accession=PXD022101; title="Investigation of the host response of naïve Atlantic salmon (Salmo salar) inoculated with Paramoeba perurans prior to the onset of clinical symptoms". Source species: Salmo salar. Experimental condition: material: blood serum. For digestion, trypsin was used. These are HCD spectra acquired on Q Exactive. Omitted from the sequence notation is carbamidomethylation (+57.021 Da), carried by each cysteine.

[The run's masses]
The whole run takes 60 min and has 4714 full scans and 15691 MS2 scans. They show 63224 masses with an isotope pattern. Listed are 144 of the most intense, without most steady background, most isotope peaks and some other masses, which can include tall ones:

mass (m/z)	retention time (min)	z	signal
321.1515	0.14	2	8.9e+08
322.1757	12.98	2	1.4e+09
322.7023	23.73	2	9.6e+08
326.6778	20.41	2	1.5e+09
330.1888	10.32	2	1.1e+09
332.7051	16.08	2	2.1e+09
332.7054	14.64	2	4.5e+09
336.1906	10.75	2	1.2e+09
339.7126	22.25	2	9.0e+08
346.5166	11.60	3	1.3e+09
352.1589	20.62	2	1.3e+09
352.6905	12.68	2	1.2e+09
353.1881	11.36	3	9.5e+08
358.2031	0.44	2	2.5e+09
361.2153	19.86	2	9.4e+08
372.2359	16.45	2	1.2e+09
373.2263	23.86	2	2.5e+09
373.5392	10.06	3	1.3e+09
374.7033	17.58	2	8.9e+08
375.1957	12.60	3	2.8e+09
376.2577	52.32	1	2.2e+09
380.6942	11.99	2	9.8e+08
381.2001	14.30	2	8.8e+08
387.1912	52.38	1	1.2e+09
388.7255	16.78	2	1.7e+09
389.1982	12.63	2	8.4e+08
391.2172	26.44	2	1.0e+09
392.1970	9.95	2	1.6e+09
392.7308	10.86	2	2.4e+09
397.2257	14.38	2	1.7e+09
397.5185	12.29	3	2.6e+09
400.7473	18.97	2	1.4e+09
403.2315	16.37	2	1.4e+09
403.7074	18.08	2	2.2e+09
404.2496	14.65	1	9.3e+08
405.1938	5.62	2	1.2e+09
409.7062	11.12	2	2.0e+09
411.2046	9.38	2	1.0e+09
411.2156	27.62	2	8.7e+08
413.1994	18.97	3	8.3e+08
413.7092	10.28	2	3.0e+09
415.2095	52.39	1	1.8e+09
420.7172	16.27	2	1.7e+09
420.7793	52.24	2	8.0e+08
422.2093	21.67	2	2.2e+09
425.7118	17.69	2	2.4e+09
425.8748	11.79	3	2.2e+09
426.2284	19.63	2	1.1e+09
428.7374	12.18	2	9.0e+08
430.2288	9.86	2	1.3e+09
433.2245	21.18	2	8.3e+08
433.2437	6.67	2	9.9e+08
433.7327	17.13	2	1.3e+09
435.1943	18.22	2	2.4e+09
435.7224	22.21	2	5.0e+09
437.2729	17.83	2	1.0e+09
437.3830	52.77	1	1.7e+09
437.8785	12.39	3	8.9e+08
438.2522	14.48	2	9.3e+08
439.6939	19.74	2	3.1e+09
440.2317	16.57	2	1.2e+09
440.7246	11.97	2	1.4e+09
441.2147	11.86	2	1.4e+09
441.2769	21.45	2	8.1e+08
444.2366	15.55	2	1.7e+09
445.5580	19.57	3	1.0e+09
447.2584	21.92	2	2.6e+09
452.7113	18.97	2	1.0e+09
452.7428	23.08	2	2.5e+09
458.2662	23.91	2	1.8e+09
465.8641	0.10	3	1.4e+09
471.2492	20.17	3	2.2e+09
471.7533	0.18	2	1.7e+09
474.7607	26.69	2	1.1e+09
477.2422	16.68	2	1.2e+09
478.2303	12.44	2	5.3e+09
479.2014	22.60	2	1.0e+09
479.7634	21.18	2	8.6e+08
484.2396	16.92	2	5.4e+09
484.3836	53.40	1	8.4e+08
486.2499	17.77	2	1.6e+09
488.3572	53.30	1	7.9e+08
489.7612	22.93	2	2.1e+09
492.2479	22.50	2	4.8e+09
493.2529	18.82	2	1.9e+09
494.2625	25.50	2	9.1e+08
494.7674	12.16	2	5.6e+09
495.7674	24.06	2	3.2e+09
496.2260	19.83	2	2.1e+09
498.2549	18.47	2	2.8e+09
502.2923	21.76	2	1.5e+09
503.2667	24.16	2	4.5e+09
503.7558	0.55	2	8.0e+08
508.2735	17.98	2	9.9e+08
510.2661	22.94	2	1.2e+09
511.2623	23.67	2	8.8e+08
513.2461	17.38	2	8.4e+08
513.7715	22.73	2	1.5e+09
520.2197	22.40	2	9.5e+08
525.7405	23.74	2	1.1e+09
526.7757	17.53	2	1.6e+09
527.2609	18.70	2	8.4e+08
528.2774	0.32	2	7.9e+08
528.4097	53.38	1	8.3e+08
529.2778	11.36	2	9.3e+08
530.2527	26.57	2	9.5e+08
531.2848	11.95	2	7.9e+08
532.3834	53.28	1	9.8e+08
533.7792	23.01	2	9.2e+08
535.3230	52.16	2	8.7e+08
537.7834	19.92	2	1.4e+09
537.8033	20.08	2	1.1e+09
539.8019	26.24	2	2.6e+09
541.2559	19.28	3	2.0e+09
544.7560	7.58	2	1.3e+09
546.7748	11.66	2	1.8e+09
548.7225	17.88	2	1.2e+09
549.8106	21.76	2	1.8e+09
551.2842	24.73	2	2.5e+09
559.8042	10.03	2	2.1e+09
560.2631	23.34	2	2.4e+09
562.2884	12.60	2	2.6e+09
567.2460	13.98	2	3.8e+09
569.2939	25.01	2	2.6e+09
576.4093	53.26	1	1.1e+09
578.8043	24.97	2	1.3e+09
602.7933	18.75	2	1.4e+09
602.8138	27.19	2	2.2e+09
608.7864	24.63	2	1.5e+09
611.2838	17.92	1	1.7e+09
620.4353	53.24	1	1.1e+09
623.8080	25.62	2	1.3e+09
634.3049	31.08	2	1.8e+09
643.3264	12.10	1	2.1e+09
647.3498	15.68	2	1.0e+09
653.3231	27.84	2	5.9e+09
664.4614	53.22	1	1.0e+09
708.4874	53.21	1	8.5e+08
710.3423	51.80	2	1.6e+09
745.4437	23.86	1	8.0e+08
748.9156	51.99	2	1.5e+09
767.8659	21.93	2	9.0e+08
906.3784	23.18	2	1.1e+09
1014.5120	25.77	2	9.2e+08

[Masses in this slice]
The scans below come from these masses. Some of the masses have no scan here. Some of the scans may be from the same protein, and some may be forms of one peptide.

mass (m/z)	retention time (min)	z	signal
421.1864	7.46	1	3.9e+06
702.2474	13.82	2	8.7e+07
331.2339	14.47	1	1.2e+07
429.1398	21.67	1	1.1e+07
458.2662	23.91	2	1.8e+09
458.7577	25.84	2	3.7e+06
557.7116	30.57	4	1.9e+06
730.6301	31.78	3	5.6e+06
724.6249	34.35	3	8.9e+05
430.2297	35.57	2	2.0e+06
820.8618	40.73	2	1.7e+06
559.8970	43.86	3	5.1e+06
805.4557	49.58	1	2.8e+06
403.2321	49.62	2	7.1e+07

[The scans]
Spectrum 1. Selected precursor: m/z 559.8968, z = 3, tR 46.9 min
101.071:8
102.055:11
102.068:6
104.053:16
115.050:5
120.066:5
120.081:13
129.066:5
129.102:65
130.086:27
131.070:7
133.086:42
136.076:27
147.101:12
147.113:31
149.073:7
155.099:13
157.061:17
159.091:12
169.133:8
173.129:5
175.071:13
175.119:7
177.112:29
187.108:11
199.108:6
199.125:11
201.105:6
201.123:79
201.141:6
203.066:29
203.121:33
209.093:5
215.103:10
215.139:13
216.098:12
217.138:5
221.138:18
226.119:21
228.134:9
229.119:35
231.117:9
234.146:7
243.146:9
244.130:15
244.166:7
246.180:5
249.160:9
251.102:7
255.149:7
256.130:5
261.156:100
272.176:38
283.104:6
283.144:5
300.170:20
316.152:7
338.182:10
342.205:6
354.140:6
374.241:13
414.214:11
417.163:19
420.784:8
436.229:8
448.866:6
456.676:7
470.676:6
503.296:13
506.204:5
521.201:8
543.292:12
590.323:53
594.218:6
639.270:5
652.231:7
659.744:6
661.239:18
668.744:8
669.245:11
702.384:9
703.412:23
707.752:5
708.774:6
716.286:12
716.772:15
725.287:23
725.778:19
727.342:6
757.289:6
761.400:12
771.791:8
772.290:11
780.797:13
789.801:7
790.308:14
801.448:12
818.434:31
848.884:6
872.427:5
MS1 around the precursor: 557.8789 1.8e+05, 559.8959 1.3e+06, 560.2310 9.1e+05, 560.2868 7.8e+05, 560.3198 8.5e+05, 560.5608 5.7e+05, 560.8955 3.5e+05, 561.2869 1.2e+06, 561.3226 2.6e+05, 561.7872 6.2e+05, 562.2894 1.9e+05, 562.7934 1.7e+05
Plausible peptides:
* VELMENGEVCSSASK, carrying a calcium ion in place of two protons (+37.947 Da) at an undetermined site	low
Fragment annotation: imm. E = 102.06; imm. M = 104.05; y1-H2O = 129.10; y1-NH3 = 130.09; y1 = 147.11; a2 = 201.12; b2 = 229.12; y2 = 234.15; b3 = 342.21; y11-H2O 2+ = 594.22; y6 = 639.27; y12-H2O 2+ = 659.74; y12 2+ = 668.74; y12 2+ isotope = 669.25; y13-H2O 2+ = 716.29; y13-NH3 2+ = 716.77; y13 2+ = 725.29; y14-H2O 2+ = 780.80; y14 2+ = 789.80

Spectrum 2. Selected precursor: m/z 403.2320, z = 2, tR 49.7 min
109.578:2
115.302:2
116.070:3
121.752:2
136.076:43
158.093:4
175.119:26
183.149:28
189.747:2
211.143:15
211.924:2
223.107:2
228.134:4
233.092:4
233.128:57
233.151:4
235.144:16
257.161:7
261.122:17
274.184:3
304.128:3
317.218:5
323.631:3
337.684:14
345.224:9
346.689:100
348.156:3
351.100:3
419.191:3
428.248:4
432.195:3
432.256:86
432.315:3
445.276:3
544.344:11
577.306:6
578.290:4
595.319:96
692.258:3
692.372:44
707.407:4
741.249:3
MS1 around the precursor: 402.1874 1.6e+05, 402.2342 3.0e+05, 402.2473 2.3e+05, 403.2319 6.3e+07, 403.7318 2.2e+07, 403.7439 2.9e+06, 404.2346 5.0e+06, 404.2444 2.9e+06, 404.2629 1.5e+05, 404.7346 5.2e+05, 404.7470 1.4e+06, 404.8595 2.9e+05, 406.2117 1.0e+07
Plausible peptides:
* LPYSAVR	very high
Fragment annotation: imm. Y = 136.08; y1-NH3 = 158.09; y1 = 175.12; a2 = 183.15; b2 = 211.14; int. PY-CO = 233.13; y2-NH3 = 257.16; int. PY = 261.12; y2 = 274.18; y6-H2O 2+ = 337.68; y3 = 345.22; y6 2+ = 346.69; int. PYS = 348.16; int. PYSA = 419.19; y4 = 432.26; y5-H2O = 577.31; y5-NH3 = 578.29; y5 = 595.32; y6 = 692.37

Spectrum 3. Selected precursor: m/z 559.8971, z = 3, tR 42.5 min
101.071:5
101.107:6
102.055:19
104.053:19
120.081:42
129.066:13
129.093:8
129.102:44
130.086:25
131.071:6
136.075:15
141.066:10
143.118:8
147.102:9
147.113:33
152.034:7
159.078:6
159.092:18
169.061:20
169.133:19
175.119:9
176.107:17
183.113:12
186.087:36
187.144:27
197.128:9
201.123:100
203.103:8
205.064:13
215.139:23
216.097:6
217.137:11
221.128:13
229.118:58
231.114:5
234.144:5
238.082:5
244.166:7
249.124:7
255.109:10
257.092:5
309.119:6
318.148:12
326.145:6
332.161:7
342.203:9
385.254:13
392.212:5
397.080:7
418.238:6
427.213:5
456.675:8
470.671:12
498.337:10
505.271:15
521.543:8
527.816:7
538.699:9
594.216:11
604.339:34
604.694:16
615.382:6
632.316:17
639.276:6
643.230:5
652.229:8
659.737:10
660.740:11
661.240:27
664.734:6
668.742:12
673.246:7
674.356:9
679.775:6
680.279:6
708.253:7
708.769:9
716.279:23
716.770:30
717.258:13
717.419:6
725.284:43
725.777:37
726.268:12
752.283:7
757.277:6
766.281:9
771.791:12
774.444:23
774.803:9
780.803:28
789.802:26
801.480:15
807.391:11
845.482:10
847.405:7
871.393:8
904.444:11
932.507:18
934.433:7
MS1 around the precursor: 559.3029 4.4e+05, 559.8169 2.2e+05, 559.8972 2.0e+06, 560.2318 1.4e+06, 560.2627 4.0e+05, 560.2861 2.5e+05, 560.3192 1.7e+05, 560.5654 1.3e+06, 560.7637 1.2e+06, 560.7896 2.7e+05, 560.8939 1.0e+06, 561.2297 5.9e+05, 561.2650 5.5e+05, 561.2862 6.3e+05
Plausible peptides:
* VELMENGEVCSSASK with a calcium ion in place of two protons (+37.947 Da); the site is not settled	high
Fragment annotation: imm. K = 101.11; imm. E = 102.06; imm. M = 104.05; y1-H2O = 129.10; y1-NH3 = 130.09; y1 = 147.11; a2 = 201.12; b2 = 229.12; y2 = 234.14; b3 = 342.20; y4 = 392.21; y10 2+ = 538.70; y11-H2O 2+ = 594.22; y6 = 639.28; y12-H2O 2+ = 659.74; y12 2+ = 668.74; y13-H2O 2+ = 716.28; y13-NH3 2+ = 716.77; y13 2+ = 725.28; y14-H2O 2+ = 780.80; y14 2+ = 789.80

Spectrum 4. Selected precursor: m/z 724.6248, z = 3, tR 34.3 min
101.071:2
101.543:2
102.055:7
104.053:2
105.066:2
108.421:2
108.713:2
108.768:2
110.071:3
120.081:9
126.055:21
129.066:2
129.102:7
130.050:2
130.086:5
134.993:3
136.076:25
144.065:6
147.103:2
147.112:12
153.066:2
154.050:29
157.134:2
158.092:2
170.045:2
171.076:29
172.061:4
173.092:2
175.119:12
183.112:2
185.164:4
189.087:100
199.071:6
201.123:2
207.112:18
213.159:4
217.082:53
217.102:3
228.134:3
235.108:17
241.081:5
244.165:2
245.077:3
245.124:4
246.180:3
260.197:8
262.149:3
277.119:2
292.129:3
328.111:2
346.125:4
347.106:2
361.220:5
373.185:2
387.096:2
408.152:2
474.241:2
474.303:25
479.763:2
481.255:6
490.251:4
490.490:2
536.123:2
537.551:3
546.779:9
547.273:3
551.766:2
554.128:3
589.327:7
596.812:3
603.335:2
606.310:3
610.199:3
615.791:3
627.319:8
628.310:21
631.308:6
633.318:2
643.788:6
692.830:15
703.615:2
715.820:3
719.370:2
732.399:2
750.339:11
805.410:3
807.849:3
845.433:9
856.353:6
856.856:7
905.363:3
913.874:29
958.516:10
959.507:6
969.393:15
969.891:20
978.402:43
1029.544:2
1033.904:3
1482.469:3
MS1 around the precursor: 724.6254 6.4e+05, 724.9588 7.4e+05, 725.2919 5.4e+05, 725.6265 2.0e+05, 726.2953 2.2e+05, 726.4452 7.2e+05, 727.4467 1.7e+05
Plausible peptides:
* SEEDD(-18.01)DDEYMRSEDIVSR	moderate
* SEEDDD(-18.01)DEYMRSEDIVSR	very low
* SEED(-18.01)DDDEYMRSEDIVSR	very low
Fragment annotation (best match): imm. E = 102.06; imm. M = 104.05; imm. Y = 136.08; y1-NH3 = 158.09; y1 = 175.12; int. IV-CO = 185.16; a2 = 189.09; b2-H2O = 199.07; int. IV = 213.16; b2 = 217.08; int. ED = 245.08; y2-NH3 = 245.12; y2 = 262.15; b3-H2O = 328.11; b3 = 346.13; y3 = 361.22; int. RSE = 373.19; y4 = 474.30; y8 2+ = 481.26; y9 2+ = 546.78; y5 = 589.33; y10 2+ = 628.31; y11 2+ = 692.83; y12 2+ = 750.34; y7 = 805.41; y13 2+ = 807.85; y14 2+ = 856.35; y14 2+ isotope = 856.86; y15-NH3 2+ = 905.36; y15 2+ = 913.87; y16-H2O 2+ = 969.39; y16-NH3 2+ = 969.89; y16 2+ = 978.40; y17-H2O 2+ = 1033.90

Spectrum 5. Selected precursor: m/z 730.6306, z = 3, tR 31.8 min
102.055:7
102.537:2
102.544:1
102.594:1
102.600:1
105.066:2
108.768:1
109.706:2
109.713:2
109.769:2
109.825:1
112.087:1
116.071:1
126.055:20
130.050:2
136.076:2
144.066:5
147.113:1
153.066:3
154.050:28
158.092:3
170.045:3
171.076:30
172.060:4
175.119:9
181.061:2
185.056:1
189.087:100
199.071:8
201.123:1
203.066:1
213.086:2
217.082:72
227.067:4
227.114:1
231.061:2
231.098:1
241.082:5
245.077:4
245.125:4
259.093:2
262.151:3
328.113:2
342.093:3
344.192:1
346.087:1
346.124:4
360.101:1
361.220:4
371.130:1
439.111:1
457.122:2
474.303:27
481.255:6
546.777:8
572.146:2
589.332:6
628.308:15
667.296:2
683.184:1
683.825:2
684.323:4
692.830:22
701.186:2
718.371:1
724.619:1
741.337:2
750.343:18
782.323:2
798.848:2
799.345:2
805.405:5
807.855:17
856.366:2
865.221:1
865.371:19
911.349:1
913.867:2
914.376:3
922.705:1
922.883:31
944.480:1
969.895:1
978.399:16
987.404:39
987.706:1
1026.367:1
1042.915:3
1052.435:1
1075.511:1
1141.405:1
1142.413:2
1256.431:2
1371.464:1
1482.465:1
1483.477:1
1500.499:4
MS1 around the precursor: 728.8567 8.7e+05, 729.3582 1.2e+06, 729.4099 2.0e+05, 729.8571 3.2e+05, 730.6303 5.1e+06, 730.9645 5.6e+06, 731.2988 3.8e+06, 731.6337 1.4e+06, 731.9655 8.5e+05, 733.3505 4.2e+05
Plausible peptides:
* SEEDDDDEYMRSEDIVSR	very high
Fragment annotation: imm. E = 102.06; imm. R-NH3 = 112.09; imm. Y = 136.08; y1-NH3 = 158.09; y1 = 175.12; a2 = 189.09; b2-H2O = 199.07; int. DD-CO = 203.07; b2 = 217.08; int. ED-H2O = 227.07; int. DD = 231.06; int. EE-CO = 231.10; int. EE-H2O = 241.08; int. ED = 245.08; y2-NH3 = 245.13; int. EE = 259.09; y2 = 262.15; b3-H2O = 328.11; int. EDD-H2O = 342.09; y3-NH3 = 344.19; int. DDD = 346.09; b3 = 346.12; int. EDD = 360.10; y3 = 361.22; y4 = 474.30; y8 2+ = 481.26; y9 2+ = 546.78; y5 = 589.33; y10 2+ = 628.31; y11-H2O 2+ = 683.83; y11-H2O 2+ isotope = 684.32; y11 2+ = 692.83; y6 = 718.37; y12-H2O 2+ = 741.34; y12 2+ = 750.34; y13-H2O 2+ = 798.85; y13-NH3 2+ = 799.35; y7 = 805.41; y13 2+ = 807.86; y14-H2O 2+ = 856.37; y14 2+ = 865.37; y15-NH3 2+ = 914.38; y15 2+ = 922.88; y8-NH3 = 944.48; y16-H2O 2+ = 978.40; y16 2+ = 987.40; y17-H2O 2+ = 1042.92; y9-NH3 = 1075.51

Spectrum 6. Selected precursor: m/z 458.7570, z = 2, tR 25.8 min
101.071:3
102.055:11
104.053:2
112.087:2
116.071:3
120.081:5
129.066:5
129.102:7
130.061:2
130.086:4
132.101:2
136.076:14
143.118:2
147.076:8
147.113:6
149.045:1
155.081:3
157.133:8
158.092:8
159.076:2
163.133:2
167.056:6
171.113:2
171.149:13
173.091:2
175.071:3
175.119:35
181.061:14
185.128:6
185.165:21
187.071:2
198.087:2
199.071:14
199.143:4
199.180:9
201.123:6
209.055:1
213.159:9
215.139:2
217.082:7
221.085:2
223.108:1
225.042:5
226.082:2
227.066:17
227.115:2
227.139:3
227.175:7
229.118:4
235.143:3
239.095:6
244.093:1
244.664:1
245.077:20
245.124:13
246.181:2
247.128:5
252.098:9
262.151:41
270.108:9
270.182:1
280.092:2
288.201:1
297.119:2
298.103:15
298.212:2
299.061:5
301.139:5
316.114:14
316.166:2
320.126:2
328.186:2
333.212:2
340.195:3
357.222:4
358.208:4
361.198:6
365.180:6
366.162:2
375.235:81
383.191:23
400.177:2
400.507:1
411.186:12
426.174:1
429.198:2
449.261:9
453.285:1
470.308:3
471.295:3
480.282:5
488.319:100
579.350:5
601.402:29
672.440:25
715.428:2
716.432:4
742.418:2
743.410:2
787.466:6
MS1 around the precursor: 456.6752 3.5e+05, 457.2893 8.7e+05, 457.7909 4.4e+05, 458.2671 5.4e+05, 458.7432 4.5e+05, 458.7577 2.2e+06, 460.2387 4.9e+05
Plausible peptides:
* Q(+0.98)DALLLSR	very high
Fragment annotation: a1 = 102.06; imm. R-NH3 = 112.09; int. AL-CO = 157.13; y1-NH3 = 158.09; int. DA-CO = 159.08; y1 = 175.12; int. AL = 185.13; int. DA = 187.07; int. LL-CO = 199.18; int. LS = 201.12; a2 = 217.08; b2-H2O = 227.07; int. LL = 227.18; y4 2+ = 244.66; b2 = 245.08; y2-NH3 = 245.12; y2 = 262.15; b3-H2O = 298.10; int. ALL = 298.21; b3 = 316.11; y3-H2O = 357.22; y3-NH3 = 358.21; y3 = 375.24; b4-H2O = 411.19; b4 = 429.20; y4-H2O = 470.31; y4-NH3 = 471.30; y4 = 488.32; y5 = 601.40; y6 = 672.44; y7 = 787.47

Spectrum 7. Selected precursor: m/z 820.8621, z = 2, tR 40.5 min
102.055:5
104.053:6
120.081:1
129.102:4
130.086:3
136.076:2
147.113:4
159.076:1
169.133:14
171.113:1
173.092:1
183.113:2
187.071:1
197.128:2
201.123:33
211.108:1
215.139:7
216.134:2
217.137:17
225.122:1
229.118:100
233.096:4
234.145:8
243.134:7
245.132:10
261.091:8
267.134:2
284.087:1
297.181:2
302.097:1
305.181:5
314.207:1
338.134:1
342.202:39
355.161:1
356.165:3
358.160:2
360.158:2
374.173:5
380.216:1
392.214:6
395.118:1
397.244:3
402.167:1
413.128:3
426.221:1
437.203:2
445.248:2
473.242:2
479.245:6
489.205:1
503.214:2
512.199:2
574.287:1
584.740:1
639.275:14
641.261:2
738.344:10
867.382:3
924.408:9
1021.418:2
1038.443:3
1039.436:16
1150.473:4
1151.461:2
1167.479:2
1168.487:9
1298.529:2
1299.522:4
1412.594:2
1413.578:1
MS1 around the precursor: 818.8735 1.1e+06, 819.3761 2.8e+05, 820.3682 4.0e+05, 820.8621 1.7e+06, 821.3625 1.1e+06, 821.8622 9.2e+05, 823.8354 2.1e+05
Relative to scan 3, this peptide measures about 36.96 Da lighter. Shared peaks include scan 3's b2, b3, y1, y2, y4 and y6.
Plausible peptides:
* VELMEN(+0.98)GEVCSSASK	very high
Fragment annotation: imm. E = 102.06; imm. M = 104.05; y1-H2O = 129.10; y1-NH3 = 130.09; y1 = 147.11; int. SA = 159.08; int. GE = 187.07; a2 = 201.12; b2-H2O = 211.11; int. EL-CO = 215.14; y2-H2O = 216.13; int. LM-CO = 217.14; int. EL-H2O = 225.12; b2 = 229.12; int. ME-CO = 233.10; y2 = 234.15; int. EL = 243.13; int. LM = 245.13; int. ME = 261.09; int. EN(+0.98)G-H2O = 284.09; int. EN(+0.98)G = 302.10; y3 = 305.18; a3 = 314.21; b3 = 342.20; int. ELM-H2O = 356.17; int. ELM = 374.17; y4 = 392.21; a4 = 445.25; b4 = 473.24; y5 = 479.25; int. LMEN(+0.98) = 489.21; int. ELME = 503.21; y11 2+ = 584.74; y6 = 639.28; y12-H2O 2+ = 641.26; y7 = 738.34; y8 = 867.38; y9 = 924.41; y10-H2O = 1021.42; y10 = 1039.44; y11-H2O = 1150.47; y11-NH3 = 1151.46; y11 = 1168.49; y12 = 1299.52; y13 = 1412.59

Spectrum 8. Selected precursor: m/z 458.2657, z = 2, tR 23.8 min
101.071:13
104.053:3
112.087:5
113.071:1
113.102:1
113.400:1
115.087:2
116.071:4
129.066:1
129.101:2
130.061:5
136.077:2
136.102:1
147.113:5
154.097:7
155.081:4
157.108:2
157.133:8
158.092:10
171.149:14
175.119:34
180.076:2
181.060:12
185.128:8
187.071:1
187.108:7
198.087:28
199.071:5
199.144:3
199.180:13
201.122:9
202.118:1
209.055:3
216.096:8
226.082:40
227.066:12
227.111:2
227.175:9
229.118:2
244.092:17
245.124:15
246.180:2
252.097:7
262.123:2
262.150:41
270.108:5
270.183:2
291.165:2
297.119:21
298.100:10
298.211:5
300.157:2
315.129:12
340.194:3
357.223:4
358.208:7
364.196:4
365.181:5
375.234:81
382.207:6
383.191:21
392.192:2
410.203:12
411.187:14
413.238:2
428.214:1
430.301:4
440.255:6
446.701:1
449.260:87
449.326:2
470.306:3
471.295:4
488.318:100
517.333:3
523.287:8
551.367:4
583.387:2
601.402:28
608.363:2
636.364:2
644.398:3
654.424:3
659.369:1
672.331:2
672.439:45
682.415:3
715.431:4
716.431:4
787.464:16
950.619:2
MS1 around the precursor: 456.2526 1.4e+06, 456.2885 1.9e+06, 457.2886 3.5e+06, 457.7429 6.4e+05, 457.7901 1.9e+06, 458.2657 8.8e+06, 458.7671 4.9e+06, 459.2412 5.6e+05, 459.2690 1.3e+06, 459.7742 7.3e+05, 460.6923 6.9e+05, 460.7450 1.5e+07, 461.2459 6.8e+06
Against scan 6, the neutral mass is about 0.98 Da lighter. Shared peaks include that scan's y1, y2, y3, y4, y5, y6 and y7. Moved by the same mass: scan 6's b2 to 244.09, b3 to 315.13, b4 to 428.21.
Plausible peptides:
* QDALLLSR	very high
Fragment annotation: a1 = 101.07; imm. R-NH3 = 112.09; y1-H2O = 157.11; int. AL-CO = 157.13; y1-NH3 = 158.09; y1 = 175.12; int. AL = 185.13; int. DA = 187.07; int. LL-CO = 199.18; int. LS = 201.12; a2 = 216.10; b2-H2O = 226.08; b2-NH3 = 227.07; int. LL = 227.18; b2 = 244.09; y2-NH3 = 245.12; y2 = 262.15; b3-H2O = 297.12; b3-NH3 = 298.10; int. ALL = 298.21; int. DAL = 300.16; b3 = 315.13; y3-H2O = 357.22; y3-NH3 = 358.21; y3 = 375.23; b4-H2O = 410.20; b4-NH3 = 411.19; int. DALL = 413.24; b4 = 428.21; parent-H2O 2+ = 449.26; y4-H2O = 470.31; y4-NH3 = 471.30; y4 = 488.32; b5-H2O = 523.29; y5-H2O = 583.39; y5 = 601.40; b6-H2O = 636.36; y6-H2O = 654.42; y6 = 672.44; y7 = 787.46

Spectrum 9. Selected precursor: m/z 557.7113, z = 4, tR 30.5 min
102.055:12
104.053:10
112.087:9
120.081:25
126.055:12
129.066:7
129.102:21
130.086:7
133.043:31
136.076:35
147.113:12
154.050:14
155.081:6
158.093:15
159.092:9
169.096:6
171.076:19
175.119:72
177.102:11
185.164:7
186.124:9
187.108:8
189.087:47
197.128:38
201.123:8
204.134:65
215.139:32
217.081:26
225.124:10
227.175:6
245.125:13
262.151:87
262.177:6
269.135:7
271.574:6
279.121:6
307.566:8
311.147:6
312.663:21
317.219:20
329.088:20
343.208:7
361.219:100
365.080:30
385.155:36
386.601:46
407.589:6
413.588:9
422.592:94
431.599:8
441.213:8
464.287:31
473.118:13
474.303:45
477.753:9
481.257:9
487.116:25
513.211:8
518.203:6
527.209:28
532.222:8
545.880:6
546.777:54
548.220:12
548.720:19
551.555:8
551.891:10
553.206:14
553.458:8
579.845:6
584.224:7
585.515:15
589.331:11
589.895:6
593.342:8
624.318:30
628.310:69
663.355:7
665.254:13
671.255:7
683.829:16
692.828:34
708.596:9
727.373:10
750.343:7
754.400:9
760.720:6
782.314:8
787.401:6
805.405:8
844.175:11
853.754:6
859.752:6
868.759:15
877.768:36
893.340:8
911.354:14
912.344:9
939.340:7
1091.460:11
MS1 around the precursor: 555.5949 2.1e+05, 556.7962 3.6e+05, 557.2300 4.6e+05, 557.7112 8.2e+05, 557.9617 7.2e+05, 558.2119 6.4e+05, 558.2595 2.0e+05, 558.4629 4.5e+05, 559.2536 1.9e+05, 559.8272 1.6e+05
Plausible peptides: none found

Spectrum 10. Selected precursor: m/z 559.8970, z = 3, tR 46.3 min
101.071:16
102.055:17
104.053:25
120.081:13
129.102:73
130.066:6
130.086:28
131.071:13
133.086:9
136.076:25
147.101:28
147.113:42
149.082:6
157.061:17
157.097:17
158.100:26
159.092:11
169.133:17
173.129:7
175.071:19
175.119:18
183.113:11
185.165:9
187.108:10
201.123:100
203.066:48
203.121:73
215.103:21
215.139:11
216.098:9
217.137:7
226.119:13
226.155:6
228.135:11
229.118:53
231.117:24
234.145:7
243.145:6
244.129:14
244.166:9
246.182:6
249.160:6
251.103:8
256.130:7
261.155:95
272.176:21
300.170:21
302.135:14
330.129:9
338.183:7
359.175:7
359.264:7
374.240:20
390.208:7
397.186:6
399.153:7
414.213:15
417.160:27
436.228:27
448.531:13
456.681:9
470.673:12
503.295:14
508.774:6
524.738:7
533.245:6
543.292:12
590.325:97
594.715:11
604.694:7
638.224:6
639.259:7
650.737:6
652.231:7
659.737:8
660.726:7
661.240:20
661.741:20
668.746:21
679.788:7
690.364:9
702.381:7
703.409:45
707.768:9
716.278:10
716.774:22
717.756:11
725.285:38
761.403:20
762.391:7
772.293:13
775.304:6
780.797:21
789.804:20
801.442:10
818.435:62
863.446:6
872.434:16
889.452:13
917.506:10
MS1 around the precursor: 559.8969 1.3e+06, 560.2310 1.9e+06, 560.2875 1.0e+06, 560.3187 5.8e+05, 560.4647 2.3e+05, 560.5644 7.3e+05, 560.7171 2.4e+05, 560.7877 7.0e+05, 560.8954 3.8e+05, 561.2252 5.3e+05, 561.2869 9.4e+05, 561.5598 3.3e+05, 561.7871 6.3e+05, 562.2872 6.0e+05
Plausible peptides:
* VELMENGEVCSSASK with a calcium ion in place of two protons (+37.947 Da); the site is not settled	very low
Fragment annotation: imm. E = 102.06; imm. M = 104.05; y1-H2O = 129.10; y1-NH3 = 130.09; y1 = 147.11; a2 = 201.12; b2 = 229.12; y5-H2O 2+ = 231.12; y2 = 234.15; y11-NH3 2+ = 594.72; y12-H2O 2+ = 659.74; y12 2+ = 668.75; y13-H2O 2+ = 716.28; y13-NH3 2+ = 716.77; y13 2+ = 725.29; y14-H2O 2+ = 780.80; y14 2+ = 789.80

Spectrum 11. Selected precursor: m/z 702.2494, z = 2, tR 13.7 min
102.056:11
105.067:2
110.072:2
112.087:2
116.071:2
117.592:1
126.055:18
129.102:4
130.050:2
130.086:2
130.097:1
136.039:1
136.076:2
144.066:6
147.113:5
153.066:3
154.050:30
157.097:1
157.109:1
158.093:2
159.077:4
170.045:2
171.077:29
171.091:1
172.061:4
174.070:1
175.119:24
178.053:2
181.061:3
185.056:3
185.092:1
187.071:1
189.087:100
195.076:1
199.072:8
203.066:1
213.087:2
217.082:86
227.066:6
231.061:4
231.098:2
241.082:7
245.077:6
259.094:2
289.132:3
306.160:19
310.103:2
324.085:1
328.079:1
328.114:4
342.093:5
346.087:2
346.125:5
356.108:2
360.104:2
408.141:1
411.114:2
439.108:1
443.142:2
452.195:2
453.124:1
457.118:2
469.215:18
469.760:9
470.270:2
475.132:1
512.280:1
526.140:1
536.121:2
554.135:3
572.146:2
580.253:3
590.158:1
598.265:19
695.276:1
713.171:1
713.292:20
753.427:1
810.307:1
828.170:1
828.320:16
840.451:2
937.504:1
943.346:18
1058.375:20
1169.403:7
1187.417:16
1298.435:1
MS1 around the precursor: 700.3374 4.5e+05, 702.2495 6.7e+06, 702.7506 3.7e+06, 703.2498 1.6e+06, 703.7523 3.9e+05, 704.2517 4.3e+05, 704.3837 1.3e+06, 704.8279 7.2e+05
Relative to scan 5, this peptide measures about 786.39 Da lighter. The peaks in common include scan 5's b2, b3 and y1.
Plausible peptides:
* SEEDDDDEYMR	very high
Fragment annotation: imm. E = 102.06; imm. R-NH3 = 112.09; imm. Y = 136.08; y1-H2O = 157.11; y1-NH3 = 158.09; y1 = 175.12; a2 = 189.09; b2-H2O = 199.07; int. DD-CO = 203.07; b2 = 217.08; int. ED-H2O = 227.07; int. DD = 231.06; int. EE-CO = 231.10; int. EE-H2O = 241.08; int. ED = 245.08; int. EE = 259.09; y2-NH3 = 289.13; y2 = 306.16; b3-H2O = 328.11; int. EDD-H2O = 342.09; int. DDD = 346.09; b3 = 346.13; int. EDD = 360.10; int. DEY = 408.14; b4-H2O = 443.14; y3-NH3 = 452.20; int. EDDD = 475.13; y4-H2O = 580.25; y4 = 598.27; y5-H2O = 695.28; y5 = 713.29; y6-H2O = 810.31; y6 = 828.32; y7 = 943.35; y8 = 1058.38; y9-H2O = 1169.40; y9 = 1187.42

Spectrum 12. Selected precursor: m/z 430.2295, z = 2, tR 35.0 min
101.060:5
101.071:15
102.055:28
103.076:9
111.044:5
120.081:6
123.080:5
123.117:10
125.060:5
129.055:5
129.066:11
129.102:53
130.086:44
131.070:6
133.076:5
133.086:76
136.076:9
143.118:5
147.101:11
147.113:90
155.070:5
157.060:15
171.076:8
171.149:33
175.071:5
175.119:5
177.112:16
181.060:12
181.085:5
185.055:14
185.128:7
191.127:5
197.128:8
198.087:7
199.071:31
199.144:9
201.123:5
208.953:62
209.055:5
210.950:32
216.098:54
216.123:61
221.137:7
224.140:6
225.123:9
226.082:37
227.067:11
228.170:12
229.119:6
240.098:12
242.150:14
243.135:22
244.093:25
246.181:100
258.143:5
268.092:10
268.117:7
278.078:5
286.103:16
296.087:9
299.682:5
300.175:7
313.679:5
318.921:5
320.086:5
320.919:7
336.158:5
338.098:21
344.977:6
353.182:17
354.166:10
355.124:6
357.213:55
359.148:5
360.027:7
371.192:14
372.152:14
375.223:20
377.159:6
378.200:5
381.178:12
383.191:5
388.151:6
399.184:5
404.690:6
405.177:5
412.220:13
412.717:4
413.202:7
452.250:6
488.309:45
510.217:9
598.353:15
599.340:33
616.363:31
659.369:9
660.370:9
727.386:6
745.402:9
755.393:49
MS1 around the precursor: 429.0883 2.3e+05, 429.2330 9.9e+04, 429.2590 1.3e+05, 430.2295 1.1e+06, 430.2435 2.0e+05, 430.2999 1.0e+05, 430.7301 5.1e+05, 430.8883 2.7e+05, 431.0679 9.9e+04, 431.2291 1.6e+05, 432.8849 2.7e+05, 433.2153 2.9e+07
Plausible peptides:
* NEQLEVK	very high
Fragment annotation: imm. Q = 101.07; imm. E = 102.06; y1-H2O = 129.10; y1-NH3 = 130.09; y1 = 147.11; a2 = 216.10; b2-H2O = 226.08; b2-NH3 = 227.07; y2-H2O = 228.17; b2 = 244.09; y2 = 246.18; y5-H2O 2+ = 299.68; y5-NH3 2+ = 300.18; int. EQL-H2O = 353.18; b3-NH3 = 355.12; y3-H2O = 357.21; int. EQL = 371.19; b3 = 372.15; y3 = 375.22; y4 = 488.31; y5-H2O = 598.35; y5-NH3 = 599.34; y5 = 616.36; y6 = 745.40

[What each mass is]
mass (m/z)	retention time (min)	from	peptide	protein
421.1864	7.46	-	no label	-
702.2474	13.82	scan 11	SEEDDDDEYMR	Complement C3 (A0A1S3QRL5)
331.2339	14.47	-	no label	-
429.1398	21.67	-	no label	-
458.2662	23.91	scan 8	QDALLLSR	Complement C3 (A0A1S3QRL5)
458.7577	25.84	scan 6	Q(+0.98)DALLLSR	Complement C3 (A0A1S3QRL5)
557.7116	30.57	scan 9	no label	-
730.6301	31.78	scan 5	SEEDDDDEYMRSEDIVSR	Complement C3 (A0A1S3QRL5)
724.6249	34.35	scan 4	SEEDD(-18.01)DDEYMRSEDIVSR (site uncertain)	Complement C3 (A0A1S3QRL5)
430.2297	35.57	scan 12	NEQLEVK	Complement C3 (A0A1S3QRL5)
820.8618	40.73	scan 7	VELMEN(+0.98)GEVCSSASK	Complement C3 (A0A1S3QRL5)
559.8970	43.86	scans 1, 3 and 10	VELMENGEVCSSASK and a calcium ion in place of two protons (+37.947 Da), position not fixed by the fragments	Complement C3 (A0A1S3QRL5)
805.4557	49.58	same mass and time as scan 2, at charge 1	LPYSAVR	Complement C3 (A0A1S3QRL5)
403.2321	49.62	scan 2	LPYSAVR	Complement C3 (A0A1S3QRL5)

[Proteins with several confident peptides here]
- Scans 2, 3, 4, 5, 6, 7, 8, 11 and 12: 6 peptides of Complement C3 (LOC106595495, A0A1S3QRL5). These scans cover residues 740-765, 840-853 and 868-882 of its 1664 residues. Scans 1 and 10 may belong here too.